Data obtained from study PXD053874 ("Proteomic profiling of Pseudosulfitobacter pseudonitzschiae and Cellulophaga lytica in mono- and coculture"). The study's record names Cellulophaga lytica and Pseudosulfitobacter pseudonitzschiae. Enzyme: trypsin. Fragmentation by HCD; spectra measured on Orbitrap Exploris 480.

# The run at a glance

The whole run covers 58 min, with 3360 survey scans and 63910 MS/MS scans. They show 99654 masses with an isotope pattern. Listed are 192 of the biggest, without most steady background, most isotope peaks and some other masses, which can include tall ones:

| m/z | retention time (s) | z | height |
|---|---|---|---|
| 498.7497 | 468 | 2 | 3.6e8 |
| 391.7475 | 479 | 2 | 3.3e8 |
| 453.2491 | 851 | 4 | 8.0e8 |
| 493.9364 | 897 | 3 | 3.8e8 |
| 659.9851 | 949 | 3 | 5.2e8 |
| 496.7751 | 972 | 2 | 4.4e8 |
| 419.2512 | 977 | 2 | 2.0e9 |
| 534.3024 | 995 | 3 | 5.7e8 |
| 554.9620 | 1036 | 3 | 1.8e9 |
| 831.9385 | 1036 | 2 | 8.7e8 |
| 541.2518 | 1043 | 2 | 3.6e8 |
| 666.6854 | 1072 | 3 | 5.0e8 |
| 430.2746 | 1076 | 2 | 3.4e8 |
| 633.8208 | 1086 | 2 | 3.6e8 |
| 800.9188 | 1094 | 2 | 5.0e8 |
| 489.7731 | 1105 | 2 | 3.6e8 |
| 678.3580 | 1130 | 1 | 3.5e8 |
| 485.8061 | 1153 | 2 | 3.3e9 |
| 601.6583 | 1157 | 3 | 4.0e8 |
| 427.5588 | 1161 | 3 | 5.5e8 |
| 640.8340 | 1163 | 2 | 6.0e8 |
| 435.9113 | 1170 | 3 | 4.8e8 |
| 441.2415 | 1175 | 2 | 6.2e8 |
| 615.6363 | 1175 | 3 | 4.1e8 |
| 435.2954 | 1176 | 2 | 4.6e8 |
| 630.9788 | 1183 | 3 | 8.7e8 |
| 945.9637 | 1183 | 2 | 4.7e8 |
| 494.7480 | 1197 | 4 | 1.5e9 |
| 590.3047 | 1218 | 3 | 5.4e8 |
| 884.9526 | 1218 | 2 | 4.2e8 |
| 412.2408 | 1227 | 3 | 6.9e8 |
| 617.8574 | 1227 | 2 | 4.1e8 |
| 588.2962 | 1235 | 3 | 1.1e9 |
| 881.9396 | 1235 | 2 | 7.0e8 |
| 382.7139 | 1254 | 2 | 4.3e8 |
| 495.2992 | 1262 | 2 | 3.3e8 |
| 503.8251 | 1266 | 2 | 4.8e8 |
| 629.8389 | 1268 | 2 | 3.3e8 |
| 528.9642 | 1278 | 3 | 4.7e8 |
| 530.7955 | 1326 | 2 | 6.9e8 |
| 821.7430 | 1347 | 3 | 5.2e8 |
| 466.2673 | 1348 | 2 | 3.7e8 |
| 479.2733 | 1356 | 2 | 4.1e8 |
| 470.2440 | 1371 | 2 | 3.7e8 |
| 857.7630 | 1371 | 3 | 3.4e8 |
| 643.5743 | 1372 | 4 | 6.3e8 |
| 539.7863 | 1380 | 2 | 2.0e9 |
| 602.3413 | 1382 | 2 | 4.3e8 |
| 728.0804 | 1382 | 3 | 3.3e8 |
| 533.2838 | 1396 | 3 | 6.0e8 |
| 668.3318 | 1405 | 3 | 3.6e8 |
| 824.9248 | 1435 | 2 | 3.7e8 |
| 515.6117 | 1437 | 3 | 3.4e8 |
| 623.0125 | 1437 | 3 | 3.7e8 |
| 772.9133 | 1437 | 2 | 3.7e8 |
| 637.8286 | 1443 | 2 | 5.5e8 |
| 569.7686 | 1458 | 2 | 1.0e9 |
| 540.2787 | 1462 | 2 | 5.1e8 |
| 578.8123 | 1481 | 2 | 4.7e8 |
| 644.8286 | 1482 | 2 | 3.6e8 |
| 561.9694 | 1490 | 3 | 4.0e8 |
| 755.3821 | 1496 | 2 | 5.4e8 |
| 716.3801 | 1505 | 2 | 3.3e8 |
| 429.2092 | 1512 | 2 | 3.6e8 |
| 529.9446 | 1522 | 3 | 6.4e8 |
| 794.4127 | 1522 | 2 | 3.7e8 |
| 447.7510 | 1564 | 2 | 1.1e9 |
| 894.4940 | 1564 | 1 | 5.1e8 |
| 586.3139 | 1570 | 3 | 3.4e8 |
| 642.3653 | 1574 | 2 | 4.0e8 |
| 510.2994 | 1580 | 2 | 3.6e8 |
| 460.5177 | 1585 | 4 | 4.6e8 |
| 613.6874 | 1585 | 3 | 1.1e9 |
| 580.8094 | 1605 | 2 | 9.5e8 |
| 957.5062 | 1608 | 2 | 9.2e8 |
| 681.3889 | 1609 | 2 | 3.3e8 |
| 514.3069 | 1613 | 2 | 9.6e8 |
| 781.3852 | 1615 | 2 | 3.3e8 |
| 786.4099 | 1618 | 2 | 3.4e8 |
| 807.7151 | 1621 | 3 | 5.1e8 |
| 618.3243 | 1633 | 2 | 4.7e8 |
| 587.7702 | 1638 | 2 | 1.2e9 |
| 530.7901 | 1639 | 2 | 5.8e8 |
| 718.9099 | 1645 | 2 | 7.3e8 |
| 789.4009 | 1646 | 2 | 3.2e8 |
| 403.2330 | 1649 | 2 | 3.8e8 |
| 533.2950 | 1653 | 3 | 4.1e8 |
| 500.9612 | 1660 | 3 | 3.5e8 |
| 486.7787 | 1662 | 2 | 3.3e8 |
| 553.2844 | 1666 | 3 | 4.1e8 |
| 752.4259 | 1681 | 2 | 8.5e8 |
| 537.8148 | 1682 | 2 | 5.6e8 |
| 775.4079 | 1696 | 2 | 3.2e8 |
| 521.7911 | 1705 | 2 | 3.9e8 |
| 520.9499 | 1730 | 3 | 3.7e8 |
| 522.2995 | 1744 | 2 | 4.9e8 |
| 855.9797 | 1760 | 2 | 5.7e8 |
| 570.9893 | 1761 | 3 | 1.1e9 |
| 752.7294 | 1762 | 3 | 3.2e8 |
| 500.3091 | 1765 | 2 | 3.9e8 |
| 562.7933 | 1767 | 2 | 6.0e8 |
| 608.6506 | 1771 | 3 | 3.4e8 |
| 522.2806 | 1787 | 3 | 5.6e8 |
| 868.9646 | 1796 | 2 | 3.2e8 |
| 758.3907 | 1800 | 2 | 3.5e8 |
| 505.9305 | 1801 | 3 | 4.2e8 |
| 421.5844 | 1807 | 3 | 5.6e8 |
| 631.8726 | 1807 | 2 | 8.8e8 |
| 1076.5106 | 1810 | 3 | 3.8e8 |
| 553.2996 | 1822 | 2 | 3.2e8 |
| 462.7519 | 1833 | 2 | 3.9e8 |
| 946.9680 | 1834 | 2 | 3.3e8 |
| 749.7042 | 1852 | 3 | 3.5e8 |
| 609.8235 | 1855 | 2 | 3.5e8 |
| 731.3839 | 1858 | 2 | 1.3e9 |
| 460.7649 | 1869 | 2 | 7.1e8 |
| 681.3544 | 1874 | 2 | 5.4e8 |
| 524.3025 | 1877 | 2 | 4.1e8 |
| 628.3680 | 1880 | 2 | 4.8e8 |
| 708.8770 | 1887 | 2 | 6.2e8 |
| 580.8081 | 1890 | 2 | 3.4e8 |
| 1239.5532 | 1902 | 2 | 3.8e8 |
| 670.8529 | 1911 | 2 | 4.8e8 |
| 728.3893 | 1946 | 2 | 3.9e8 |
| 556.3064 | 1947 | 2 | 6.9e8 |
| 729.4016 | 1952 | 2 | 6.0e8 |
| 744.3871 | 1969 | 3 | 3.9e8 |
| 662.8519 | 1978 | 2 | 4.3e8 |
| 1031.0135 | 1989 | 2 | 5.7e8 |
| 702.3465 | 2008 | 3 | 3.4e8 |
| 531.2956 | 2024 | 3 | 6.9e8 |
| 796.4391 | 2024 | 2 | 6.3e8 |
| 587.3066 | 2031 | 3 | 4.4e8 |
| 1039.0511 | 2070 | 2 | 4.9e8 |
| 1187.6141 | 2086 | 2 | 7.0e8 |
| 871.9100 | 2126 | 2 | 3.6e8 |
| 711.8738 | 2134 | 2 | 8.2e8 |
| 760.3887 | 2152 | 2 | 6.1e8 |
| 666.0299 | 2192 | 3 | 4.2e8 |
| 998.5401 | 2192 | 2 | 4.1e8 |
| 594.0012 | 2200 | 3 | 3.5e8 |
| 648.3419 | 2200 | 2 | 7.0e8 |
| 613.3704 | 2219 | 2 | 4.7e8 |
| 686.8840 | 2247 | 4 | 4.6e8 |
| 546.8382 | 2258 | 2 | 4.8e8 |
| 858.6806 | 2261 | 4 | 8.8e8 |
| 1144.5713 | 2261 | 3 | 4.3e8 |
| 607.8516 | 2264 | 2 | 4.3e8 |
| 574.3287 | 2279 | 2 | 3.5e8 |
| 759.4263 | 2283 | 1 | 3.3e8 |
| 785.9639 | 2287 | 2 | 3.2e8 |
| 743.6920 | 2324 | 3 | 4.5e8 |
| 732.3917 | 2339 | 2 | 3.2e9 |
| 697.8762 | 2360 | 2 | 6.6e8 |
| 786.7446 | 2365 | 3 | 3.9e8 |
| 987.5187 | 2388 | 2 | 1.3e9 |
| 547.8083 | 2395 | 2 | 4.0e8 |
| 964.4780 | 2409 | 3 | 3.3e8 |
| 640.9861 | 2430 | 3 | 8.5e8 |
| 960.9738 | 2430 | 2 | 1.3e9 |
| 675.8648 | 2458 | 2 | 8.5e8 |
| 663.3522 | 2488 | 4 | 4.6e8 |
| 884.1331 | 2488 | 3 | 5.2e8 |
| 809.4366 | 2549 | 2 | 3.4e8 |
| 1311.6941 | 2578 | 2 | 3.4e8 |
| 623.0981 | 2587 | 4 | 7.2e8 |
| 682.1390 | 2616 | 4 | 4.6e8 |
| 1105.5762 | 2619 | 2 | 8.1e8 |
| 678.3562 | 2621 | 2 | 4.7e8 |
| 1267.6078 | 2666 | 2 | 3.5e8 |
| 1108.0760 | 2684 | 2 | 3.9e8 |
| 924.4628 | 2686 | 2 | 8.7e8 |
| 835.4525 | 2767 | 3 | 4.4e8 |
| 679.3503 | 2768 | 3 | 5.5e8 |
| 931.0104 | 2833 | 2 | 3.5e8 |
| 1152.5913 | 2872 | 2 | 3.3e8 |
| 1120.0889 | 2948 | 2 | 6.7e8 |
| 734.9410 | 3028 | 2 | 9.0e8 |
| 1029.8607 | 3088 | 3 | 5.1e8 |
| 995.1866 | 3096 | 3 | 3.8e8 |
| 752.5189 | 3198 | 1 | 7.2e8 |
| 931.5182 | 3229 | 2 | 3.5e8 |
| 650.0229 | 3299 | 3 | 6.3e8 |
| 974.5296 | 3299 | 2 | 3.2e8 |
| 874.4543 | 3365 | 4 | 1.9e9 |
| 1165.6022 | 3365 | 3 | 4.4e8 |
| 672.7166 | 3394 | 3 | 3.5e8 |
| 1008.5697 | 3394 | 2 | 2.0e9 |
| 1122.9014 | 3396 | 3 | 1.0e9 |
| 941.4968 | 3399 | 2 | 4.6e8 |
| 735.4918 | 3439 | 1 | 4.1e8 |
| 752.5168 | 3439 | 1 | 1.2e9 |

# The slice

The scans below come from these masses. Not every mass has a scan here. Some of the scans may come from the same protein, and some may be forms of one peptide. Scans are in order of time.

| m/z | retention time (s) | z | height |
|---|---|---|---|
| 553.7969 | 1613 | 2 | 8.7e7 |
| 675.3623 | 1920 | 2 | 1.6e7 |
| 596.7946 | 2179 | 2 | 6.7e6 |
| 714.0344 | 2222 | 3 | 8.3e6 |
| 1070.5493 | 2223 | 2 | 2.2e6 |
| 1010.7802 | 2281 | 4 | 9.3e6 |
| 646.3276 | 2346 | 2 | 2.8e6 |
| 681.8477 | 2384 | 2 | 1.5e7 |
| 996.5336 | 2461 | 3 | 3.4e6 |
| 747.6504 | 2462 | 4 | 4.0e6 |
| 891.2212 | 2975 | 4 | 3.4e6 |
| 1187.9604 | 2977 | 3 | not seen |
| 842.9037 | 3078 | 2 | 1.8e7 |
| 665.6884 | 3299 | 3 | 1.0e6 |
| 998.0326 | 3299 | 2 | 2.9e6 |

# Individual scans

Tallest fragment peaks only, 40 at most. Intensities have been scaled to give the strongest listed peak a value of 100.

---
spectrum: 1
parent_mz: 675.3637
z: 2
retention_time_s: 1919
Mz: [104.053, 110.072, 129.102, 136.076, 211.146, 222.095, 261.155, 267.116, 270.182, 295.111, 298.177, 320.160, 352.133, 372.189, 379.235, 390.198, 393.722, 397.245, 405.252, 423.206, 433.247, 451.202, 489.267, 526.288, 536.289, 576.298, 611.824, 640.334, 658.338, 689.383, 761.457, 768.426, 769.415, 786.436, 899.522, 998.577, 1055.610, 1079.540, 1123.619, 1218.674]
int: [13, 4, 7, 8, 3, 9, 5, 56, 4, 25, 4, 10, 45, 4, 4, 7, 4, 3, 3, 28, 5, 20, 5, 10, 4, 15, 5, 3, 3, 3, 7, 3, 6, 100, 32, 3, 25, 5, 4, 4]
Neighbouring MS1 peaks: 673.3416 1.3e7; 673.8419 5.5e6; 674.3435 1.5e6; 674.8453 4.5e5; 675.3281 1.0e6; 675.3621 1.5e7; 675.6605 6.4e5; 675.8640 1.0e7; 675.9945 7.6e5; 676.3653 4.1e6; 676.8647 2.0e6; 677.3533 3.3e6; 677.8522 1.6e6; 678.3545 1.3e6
Peptide candidates:
1. MYGVIPISVENK	99%
Annotation:
104.053 immonium M
129.102 y1-H2O
136.076 immonium Y
211.146 int. IP
261.155 y2
267.116 a2
270.182 int. GVI
295.111 b2
298.177 int. PIS
320.160 int. YGV
352.133 b3
372.189 y3-H2O
390.198 y3
393.722 y7++
397.245 int. PISV
423.206 a4
433.247 int. YGVI
451.202 b4
489.267 y4
526.288 int. PISVE
576.298 y5
640.334 int. PISVEN
689.383 y6
768.426 y7-H2O
769.415 y7-NH3
786.436 y7
899.522 y8
1055.610 y10
1218.674 y11

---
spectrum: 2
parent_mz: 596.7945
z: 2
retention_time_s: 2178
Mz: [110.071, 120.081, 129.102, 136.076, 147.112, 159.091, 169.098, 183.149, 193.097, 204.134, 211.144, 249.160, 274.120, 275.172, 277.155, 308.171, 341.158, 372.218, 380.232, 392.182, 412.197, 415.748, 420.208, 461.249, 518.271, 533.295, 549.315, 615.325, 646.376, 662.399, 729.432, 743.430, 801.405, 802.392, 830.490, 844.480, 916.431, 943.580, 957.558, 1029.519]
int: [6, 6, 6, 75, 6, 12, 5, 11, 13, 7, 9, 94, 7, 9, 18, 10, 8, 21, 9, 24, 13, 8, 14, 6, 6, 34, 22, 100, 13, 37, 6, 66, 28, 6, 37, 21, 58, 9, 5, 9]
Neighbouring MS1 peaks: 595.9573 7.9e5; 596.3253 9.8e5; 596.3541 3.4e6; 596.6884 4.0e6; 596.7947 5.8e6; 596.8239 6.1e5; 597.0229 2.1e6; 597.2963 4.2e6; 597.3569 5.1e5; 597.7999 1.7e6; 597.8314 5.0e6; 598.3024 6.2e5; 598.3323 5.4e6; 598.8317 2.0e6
Peptide candidates:
1. YIDWPGWAGK	99%
Annotation:
129.102 y1-H2O
136.076 immonium Y
147.112 y1
159.091 immonium W
204.134 y2
249.160 a2
275.172 y3
277.155 b2
341.158 int. WPG
392.182 b3
412.197 int. PGWA
461.249 y4
518.271 y5
615.325 y6
801.405 y7
916.431 y8
1029.519 y9

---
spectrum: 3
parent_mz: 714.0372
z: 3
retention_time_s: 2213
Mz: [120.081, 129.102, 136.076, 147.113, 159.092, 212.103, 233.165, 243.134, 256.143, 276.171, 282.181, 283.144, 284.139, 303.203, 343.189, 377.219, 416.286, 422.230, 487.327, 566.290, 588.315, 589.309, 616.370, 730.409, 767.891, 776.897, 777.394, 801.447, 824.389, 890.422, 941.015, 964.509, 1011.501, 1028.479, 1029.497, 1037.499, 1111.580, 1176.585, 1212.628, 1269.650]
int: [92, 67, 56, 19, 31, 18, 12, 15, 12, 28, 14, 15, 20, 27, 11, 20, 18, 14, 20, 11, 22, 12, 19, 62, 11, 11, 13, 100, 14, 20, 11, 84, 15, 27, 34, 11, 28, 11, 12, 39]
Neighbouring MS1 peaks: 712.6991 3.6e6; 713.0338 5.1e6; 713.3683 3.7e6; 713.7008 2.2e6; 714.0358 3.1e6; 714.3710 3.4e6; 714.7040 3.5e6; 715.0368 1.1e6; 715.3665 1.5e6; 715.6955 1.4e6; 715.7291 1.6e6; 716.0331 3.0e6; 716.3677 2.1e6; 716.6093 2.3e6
Peptide candidates:
1. FKTPNPWGTFYANEALGVK	99%
Annotation:
120.081 immonium F
129.102 y1-H2O
136.076 immonium Y
147.113 y1
159.092 immonium W
212.103 int. PN
256.143 int. PW-CO
276.171 b2
284.139 int. PW
303.203 y3
343.189 b6++
377.219 b3
416.286 y4
487.327 y5
588.315 b5
616.370 y6
730.409 y7
767.891 y14-H2O++
776.897 y14++
777.394 y14++ iso1
801.447 y8
964.509 y9
1011.501 b9-H2O
1111.580 y10
1176.585 b10
1212.628 y11
1269.650 y12

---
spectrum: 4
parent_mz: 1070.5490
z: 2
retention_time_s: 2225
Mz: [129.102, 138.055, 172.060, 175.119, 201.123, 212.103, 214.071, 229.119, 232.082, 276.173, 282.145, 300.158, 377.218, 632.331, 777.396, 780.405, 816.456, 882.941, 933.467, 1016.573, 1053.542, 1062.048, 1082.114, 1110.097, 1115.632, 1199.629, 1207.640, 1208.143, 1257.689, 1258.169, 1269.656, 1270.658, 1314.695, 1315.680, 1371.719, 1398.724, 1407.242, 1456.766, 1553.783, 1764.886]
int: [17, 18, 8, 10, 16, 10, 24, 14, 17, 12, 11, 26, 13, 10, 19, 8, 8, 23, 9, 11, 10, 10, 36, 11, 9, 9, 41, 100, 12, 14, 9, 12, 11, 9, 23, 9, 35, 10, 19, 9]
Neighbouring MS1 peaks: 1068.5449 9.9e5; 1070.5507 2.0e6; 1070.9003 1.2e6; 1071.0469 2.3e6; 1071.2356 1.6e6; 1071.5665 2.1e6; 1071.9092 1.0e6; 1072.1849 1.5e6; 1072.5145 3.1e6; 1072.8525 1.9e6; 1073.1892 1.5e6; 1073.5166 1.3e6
The same neutral mass as scan 3, in a different charge state and at about the same time. The peaks in common include that scan's b2, b3 and y12.
Peptide candidates:
1. FKTPNPWGTFYANEALGVK	60%
Annotation:
129.102 y1-H2O
276.173 b2
377.218 b3
1062.048 prec-NH3++
1269.656 y12
1270.658 y12 iso1

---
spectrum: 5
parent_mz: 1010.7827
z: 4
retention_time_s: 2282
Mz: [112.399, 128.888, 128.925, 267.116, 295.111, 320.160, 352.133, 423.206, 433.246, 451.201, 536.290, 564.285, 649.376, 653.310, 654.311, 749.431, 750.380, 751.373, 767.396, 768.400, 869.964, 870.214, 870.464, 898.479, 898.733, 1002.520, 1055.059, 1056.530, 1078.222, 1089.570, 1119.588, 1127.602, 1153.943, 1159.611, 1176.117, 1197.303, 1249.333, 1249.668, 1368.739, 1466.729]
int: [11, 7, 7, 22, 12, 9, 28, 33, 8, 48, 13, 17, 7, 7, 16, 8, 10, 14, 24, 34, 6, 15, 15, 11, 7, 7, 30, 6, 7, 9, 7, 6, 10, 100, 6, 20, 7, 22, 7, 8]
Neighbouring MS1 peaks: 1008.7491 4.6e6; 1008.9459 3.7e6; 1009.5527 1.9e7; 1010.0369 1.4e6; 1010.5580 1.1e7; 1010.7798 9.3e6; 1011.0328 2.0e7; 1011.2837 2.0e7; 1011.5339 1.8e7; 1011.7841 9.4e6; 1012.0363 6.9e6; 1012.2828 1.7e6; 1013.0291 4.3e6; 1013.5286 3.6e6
Against scan 1, the neutral mass is about 2690.39 Da heavier. Shared peaks include scan 1's b2, b3 and b4.
Peptide candidates:
1. MYGVIPISVENKETKLEPEIEMPDVLRPEETINVK	90%
Annotation:
267.116 a2
295.111 b2
320.160 int. YGV
352.133 b3
423.206 a4
433.246 y11+++
451.201 b4
536.290 a5
564.285 b5
649.376 y11++
1055.059 y18++
1089.570 b10
1119.588 y19++
1127.602 b20-NH3++
1159.611 y30+++
1176.117 y20++
1197.303 y31+++
1249.333 y33+++
1249.668 y33+++ iso1

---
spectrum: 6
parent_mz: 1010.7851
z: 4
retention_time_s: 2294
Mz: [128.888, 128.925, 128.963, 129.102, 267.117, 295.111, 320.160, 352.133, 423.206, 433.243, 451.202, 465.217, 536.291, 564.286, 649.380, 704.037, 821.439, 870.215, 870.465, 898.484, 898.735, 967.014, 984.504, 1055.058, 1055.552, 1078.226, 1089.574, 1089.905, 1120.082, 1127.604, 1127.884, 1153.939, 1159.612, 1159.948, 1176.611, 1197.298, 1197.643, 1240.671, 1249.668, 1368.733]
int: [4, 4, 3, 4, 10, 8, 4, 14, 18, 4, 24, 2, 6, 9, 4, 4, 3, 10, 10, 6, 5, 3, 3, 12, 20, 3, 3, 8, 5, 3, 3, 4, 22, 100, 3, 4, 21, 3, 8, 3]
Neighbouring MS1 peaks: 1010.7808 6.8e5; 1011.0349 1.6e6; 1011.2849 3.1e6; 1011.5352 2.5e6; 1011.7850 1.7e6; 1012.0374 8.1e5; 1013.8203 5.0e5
The same precursor as scan 5 and at about the same time. The peaks in common include that scan's b3, b4, b5, b10, y11++, y18++, y30+++ and y31+++.
Peptide candidates:
1. MYGVIPISVENKETKLEPEIEMPDVLRPEETINVK	60%
Annotation:
129.102 y1-H2O
267.117 a2
295.111 b2
320.160 int. YGV
352.133 b3
423.206 a4
433.243 int. YGVI
451.202 b4
536.291 a5
564.286 b5
649.380 y11++
1055.058 y18++
1055.552 y18++ iso1
1089.574 b10
1159.612 y30+++
1197.298 y31+++

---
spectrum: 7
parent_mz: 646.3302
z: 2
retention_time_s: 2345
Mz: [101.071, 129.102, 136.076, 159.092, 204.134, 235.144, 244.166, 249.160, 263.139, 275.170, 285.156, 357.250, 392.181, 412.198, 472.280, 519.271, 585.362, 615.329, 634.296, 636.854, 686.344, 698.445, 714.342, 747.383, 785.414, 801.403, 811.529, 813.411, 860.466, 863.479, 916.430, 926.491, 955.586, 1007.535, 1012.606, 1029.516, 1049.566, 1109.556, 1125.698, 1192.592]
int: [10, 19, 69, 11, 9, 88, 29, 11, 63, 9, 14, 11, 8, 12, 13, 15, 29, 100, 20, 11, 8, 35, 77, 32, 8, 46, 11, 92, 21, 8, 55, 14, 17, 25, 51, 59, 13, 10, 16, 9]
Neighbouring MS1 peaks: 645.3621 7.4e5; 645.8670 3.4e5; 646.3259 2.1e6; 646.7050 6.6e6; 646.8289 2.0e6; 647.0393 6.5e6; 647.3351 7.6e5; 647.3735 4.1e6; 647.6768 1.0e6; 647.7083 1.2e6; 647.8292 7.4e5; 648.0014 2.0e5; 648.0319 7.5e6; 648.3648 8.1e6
Against scan 2, this peptide measures about 99.07 Da heavier. The peaks in common include scan 2's y2, y3, y6, y7, y8 and y9.
Peptide candidates:
1. VYIDWPGWAGK	99%
Annotation:
129.102 y1-H2O
136.076 immonium Y
159.092 immonium W
204.134 y2
235.144 a2
263.139 b2
275.170 y3
392.181 int. YID
412.198 int. PGWA
615.329 y6
801.403 y7
916.430 y8
1029.516 y9

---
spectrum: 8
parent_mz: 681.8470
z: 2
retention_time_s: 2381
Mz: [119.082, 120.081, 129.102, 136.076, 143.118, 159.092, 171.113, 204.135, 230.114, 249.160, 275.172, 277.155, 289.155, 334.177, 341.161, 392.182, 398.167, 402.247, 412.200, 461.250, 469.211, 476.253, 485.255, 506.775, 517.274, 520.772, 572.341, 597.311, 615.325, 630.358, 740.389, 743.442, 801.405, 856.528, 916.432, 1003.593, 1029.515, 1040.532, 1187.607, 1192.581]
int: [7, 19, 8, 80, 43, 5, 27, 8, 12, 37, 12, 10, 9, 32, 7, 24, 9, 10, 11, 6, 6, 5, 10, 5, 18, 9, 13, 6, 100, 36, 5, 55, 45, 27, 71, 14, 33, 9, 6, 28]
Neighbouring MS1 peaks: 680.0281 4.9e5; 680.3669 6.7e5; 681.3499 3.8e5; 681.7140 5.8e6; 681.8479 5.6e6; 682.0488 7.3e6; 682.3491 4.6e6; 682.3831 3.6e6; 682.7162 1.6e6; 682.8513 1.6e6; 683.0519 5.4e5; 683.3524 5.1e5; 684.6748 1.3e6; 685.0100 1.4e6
Relative to scan 7, the neutral mass is about 71.03 Da heavier. Recurring here: that scan's y2, y3, y6, y7, y8 and y9. Shifted by that mass: that scan's b2 to 334.177 (b3 here).
Peptide candidates:
1. AVYIDWPGWAGK	99%
Annotation:
129.102 y1-H2O
136.076 immonium Y
143.118 a2
159.092 immonium W
171.113 b2
204.135 y2
249.160 int. YI-CO
275.172 y3
277.155 int. YI
334.177 b3
341.161 int. WPG
392.182 int. YID
412.200 int. PGWA
461.250 y4
615.325 y6
801.405 y7
916.432 y8
1029.515 y9
1192.581 y10
Likely interfering peptide: TQTKIPGQDAFIILDNIR (3+), giving b2 230.114, y3 402.247, y4 517.274, b5 572.341, y5 630.358, y6 743.442, y7 856.528, y8 1003.593, b10 1040.532, b11 1187.607

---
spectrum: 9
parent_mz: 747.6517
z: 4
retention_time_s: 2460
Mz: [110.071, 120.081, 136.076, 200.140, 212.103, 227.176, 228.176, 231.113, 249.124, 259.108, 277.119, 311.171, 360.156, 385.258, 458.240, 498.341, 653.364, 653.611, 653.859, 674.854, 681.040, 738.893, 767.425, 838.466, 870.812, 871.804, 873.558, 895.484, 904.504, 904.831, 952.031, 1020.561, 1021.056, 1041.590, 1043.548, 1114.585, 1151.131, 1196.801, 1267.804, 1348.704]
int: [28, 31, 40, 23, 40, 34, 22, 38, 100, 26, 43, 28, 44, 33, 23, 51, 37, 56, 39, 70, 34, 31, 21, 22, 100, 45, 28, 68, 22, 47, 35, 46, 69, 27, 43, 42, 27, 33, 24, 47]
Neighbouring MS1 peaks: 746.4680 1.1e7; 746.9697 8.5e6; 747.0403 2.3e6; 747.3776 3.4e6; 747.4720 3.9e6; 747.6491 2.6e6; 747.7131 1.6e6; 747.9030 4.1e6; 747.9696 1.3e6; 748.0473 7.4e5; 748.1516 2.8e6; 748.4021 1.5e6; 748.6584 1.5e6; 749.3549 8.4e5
Peptide candidates:
1. EFTPNVFIHISLLQPHASTQNDLPIR	99%
Annotation:
110.071 immonium H
120.081 immonium F
212.103 int. PN
227.176 int. LL
249.124 a2
259.108 b2-H2O
277.119 b2
311.171 int. PNV
360.156 b3-H2O
385.258 y3
458.240 int. PNVF
498.341 y4
653.364 y23++++
653.611 y23++++ iso1
653.859 y23++++ iso2
674.854 y12++
738.893 y13++
767.425 y20+++
838.466 y22+++
870.812 y23+++
895.484 y16++
904.504 y24+++
904.831 y24+++ iso1
952.031 y17++
1020.561 y18++
1021.056 y18++ iso1
1043.548 y9
1114.585 y10
1348.704 y12

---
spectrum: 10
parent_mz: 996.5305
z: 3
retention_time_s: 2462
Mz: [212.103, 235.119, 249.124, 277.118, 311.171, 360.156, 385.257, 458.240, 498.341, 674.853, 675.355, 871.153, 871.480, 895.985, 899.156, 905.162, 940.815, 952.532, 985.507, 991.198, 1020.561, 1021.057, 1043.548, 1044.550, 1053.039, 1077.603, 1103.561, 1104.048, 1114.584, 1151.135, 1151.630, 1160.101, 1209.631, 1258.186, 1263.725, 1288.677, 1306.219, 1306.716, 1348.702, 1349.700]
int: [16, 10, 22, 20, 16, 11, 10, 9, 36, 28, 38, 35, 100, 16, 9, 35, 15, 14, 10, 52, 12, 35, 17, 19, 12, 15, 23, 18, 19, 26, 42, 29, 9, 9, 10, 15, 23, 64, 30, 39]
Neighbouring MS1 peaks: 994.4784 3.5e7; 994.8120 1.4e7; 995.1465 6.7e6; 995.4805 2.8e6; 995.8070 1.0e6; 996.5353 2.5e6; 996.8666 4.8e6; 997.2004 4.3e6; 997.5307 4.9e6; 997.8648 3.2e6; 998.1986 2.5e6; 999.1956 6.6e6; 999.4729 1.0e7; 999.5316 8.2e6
Same neutral mass as scan 9, at another charge and at about the same time. Shared peaks include scan 9's b2, y3, y4, y9, y10, y12, y12++ and y18++.
Peptide candidates:
1. EFTPNVFIHISLLQPHASTQNDLPIR	90%
Annotation:
249.124 a2
277.118 b2
311.171 int. PNV
360.156 b3-H2O
385.257 y3
458.240 int. PNVF
498.341 y4
674.853 y12++
675.355 y12++ iso1
1020.561 y18++
1043.548 y9
1044.550 y9 iso1
1114.584 y10
1348.702 y12
1349.700 y12 iso1

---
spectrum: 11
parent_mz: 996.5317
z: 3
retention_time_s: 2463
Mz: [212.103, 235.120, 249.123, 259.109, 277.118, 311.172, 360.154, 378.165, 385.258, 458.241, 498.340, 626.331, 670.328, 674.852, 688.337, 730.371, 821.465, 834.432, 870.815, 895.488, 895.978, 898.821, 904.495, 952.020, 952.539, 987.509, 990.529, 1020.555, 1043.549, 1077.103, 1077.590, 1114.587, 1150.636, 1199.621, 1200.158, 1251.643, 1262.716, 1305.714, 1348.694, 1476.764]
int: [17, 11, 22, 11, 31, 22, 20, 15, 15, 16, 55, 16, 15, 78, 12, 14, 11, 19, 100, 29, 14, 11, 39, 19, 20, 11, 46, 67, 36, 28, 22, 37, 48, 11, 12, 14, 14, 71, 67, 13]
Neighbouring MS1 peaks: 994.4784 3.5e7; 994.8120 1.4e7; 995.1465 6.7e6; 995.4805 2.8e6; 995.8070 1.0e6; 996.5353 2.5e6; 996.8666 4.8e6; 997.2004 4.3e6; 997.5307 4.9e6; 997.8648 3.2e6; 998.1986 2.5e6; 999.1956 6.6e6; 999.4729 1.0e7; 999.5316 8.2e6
The same precursor as scan 10 and at about the same time. The peaks in common include that scan's b2, y3, y4, y9, y10, y12, y12++ and y18++.
Peptide candidates:
1. EFTPNVFIHISLLQPHASTQNDLPIR	99%
Annotation:
212.103 int. PN
235.120 int. PH
249.123 a2
259.109 b2-H2O
277.118 b2
311.172 int. PNV
360.154 b3-H2O
378.165 b3
385.258 y3
458.241 int. PNVF
498.340 y4
626.331 y11++
670.328 b6-H2O
674.852 y12++
688.337 b6
730.371 y13-NH3++
870.815 y23+++
895.488 y16++
904.495 y24+++
952.020 y17++
990.529 prec-H2O+++
1020.555 y18++
1043.549 y9
1077.103 y19++
1114.587 y10
1150.636 y20++
1200.158 y21++
1251.643 y11
1305.714 y23++
1348.694 y12
1476.764 y13

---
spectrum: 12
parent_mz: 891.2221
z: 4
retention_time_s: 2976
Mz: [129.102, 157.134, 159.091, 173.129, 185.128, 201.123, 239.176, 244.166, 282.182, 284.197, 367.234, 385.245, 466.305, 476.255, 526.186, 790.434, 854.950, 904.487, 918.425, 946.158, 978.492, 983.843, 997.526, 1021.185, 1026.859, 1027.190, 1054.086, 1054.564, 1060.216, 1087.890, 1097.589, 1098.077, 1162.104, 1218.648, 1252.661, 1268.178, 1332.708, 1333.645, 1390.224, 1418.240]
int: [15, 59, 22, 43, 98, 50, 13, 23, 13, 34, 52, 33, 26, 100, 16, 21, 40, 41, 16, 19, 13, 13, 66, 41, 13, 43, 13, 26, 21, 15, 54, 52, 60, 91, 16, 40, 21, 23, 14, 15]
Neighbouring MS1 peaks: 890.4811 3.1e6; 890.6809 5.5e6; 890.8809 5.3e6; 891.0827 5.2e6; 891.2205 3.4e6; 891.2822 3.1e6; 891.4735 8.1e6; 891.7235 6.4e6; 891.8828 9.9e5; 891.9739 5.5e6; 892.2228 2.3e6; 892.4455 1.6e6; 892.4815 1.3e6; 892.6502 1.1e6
Peptide candidates:
1. ALVTVENGNEVLESLWVEAQKGETKFTIPMTK	99%
Annotation:
129.102 y1-H2O
157.134 a2
159.091 immonium W
173.129 int. VT-CO
185.128 b2
201.123 int. VT
284.197 b3
367.234 b4-H2O
385.245 b4
466.305 b5-H2O
476.255 y4
790.434 y14++
854.950 y15++
904.487 y16++
983.843 y26+++
997.526 y17++
1026.859 y27+++
1027.190 y27+++ iso1
1097.589 y19++
1162.104 y20++
1218.648 y21++
1252.661 y11
1268.178 y22++
1332.708 y23++
1418.240 y25++

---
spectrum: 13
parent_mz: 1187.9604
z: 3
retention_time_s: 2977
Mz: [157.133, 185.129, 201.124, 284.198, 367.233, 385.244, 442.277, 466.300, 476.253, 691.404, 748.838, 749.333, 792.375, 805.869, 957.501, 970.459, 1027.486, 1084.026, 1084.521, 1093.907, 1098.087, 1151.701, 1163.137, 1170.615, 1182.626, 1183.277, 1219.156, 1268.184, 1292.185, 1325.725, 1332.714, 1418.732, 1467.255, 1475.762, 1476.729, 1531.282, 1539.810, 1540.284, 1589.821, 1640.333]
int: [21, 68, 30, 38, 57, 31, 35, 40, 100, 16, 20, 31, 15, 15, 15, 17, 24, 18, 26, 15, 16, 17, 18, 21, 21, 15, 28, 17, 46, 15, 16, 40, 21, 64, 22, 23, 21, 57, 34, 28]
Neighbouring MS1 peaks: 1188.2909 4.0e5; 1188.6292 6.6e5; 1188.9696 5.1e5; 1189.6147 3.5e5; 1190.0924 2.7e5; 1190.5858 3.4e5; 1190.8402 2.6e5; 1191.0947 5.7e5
Same neutral mass as scan 12, in a different charge state and at about the same time. The peaks in common include that scan's b2, b3, b4, y4, y22++ and y23++.
Peptide candidates:
1. ALVTVENGNEVLESLWVEAQKGETKFTIPMTK	60%
Annotation:
157.133 a2
185.129 b2
284.198 b3
367.233 b4-H2O
385.244 b4
466.300 b5-H2O
476.253 y4
1268.184 y22++
1332.714 y23++
1531.282 y27-NH3++

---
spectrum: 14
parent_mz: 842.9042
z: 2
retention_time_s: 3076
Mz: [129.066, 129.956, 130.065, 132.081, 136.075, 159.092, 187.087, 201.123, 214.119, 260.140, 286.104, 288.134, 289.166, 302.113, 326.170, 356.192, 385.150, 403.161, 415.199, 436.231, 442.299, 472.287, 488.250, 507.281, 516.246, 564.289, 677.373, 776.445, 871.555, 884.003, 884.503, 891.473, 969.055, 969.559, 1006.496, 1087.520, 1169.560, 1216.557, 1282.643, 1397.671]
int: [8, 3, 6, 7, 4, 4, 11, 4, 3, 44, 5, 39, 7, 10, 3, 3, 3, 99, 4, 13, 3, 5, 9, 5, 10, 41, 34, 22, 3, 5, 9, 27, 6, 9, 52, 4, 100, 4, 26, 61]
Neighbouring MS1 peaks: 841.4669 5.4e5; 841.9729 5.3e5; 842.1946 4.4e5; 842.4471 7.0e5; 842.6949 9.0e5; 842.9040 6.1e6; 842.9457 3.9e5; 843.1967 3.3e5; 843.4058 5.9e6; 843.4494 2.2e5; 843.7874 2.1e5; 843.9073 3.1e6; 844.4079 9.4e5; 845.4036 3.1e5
Peptide candidates:
1. TWDIYDDVIGAFGGR	99%
Annotation:
129.066 int. GA
136.075 immonium Y
159.092 immonium W
260.140 a2
288.134 b2
302.113 int. WD
385.150 b3-H2O
403.161 b3
415.199 int. WDI
436.231 y4
488.250 a4
516.246 b4
564.289 y6
677.373 y7
776.445 y8
891.473 y9
1006.496 y10
1169.560 y11
1282.643 y12
1397.671 y13

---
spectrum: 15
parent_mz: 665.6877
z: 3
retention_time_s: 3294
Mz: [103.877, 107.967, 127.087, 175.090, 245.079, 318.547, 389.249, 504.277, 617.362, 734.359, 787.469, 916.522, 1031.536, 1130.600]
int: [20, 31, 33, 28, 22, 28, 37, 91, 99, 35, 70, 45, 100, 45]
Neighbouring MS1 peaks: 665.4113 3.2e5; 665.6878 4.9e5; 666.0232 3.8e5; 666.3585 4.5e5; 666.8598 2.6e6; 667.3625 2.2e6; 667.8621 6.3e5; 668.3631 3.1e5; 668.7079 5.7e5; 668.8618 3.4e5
Peptide candidates:
1. AMTYTIAIVDEGLLDLTR	90%
Annotation:
175.090 a2
245.079 int. DE
389.249 y3
504.277 y4
617.362 y5
734.359 b7-H2O
787.469 y7
916.522 y8
1031.536 y9
1130.600 y10

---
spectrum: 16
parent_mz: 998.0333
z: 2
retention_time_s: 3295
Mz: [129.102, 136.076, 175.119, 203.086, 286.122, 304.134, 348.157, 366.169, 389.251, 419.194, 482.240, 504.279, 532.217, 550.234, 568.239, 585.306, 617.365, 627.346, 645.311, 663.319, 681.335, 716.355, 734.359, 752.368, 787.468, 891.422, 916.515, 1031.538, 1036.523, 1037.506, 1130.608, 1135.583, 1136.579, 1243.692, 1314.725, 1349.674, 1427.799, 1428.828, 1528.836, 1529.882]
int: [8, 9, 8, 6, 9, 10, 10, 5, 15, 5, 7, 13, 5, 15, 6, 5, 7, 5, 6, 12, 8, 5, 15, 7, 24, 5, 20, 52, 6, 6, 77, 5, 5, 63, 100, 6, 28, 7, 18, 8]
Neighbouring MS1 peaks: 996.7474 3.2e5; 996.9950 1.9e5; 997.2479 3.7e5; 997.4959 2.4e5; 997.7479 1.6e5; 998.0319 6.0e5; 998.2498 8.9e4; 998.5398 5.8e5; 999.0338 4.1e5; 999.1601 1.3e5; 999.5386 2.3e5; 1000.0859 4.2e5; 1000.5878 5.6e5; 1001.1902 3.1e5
Same neutral mass as scan 15, in a different charge state and at about the same time. The peaks in common include that scan's y3, y4, y5, y7, y8, y9 and y10.
Peptide candidates:
1. AMTYTIAIVDEGLLDLTR	99%
Annotation:
136.076 immonium Y
175.119 y1
203.086 b2
286.122 b3-H2O
304.134 b3
348.157 int. TYT-H2O
366.169 int. TYT
389.251 y3
504.279 y4
550.234 b5-H2O
568.239 b5
617.365 y5
663.319 b6-H2O
681.335 b6
734.359 b7-H2O
752.368 b7
787.468 y7
916.515 y8
1031.538 y9
1130.608 y10
1243.692 y11
1314.725 y12
1427.799 y13
1528.836 y14

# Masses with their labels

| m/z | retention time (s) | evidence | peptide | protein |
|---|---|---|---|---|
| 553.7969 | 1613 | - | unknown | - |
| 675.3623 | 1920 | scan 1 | MYGVIPISVENK | Alpha-2-macroglobulin domain protein (F0RFK4) |
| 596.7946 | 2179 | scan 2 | YIDWPGWAGK | Alpha-2-macroglobulin domain protein (F0RFK4) |
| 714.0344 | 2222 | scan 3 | FKTPNPWGTFYANEALGVK | Alpha-2-macroglobulin domain protein (F0RFK4) |
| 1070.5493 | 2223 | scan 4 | FKTPNPWGTFYANEALGVK (uncertain) | Alpha-2-macroglobulin domain protein (F0RFK4), if the peptide is right |
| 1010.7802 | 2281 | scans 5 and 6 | MYGVIPISVENKETKLEPEIEMPDVLRPEETINVK | Alpha-2-macroglobulin domain protein (F0RFK4) |
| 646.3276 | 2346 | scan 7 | VYIDWPGWAGK | Alpha-2-macroglobulin domain protein (F0RFK4) |
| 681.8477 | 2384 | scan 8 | AVYIDWPGWAGK | Alpha-2-macroglobulin domain protein (F0RFK4) |
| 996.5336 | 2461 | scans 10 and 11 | EFTPNVFIHISLLQPHASTQNDLPIR | Alpha-2-macroglobulin domain protein (F0RFK4) |
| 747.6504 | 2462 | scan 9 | EFTPNVFIHISLLQPHASTQNDLPIR | Alpha-2-macroglobulin domain protein (F0RFK4) |
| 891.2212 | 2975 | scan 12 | ALVTVENGNEVLESLWVEAQKGETKFTIPMTK | Alpha-2-macroglobulin domain protein (F0RFK4) |
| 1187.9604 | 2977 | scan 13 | ALVTVENGNEVLESLWVEAQKGETKFTIPMTK (uncertain) | Alpha-2-macroglobulin domain protein (F0RFK4), if the peptide is right |
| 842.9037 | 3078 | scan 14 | TWDIYDDVIGAFGGR | Alpha-2-macroglobulin domain protein (F0RFK4) |
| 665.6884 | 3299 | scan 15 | AMTYTIAIVDEGLLDLTR | Alpha-2-macroglobulin domain protein (F0RFK4) |
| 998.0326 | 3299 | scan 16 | AMTYTIAIVDEGLLDLTR | Alpha-2-macroglobulin domain protein (F0RFK4) |

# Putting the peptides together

- Scans 1, 2, 3, 5, 7, 8, 9, 10, 11, 12, 14, 15 and 16: 10 peptides of Alpha-2-macroglobulin domain protein (Celly_1124, F0RFK4). These scans cover residues 953-964, 1003-1095 and 1103-1154 of its 1836 residues. Scans 4, 6 and 13 may belong here too.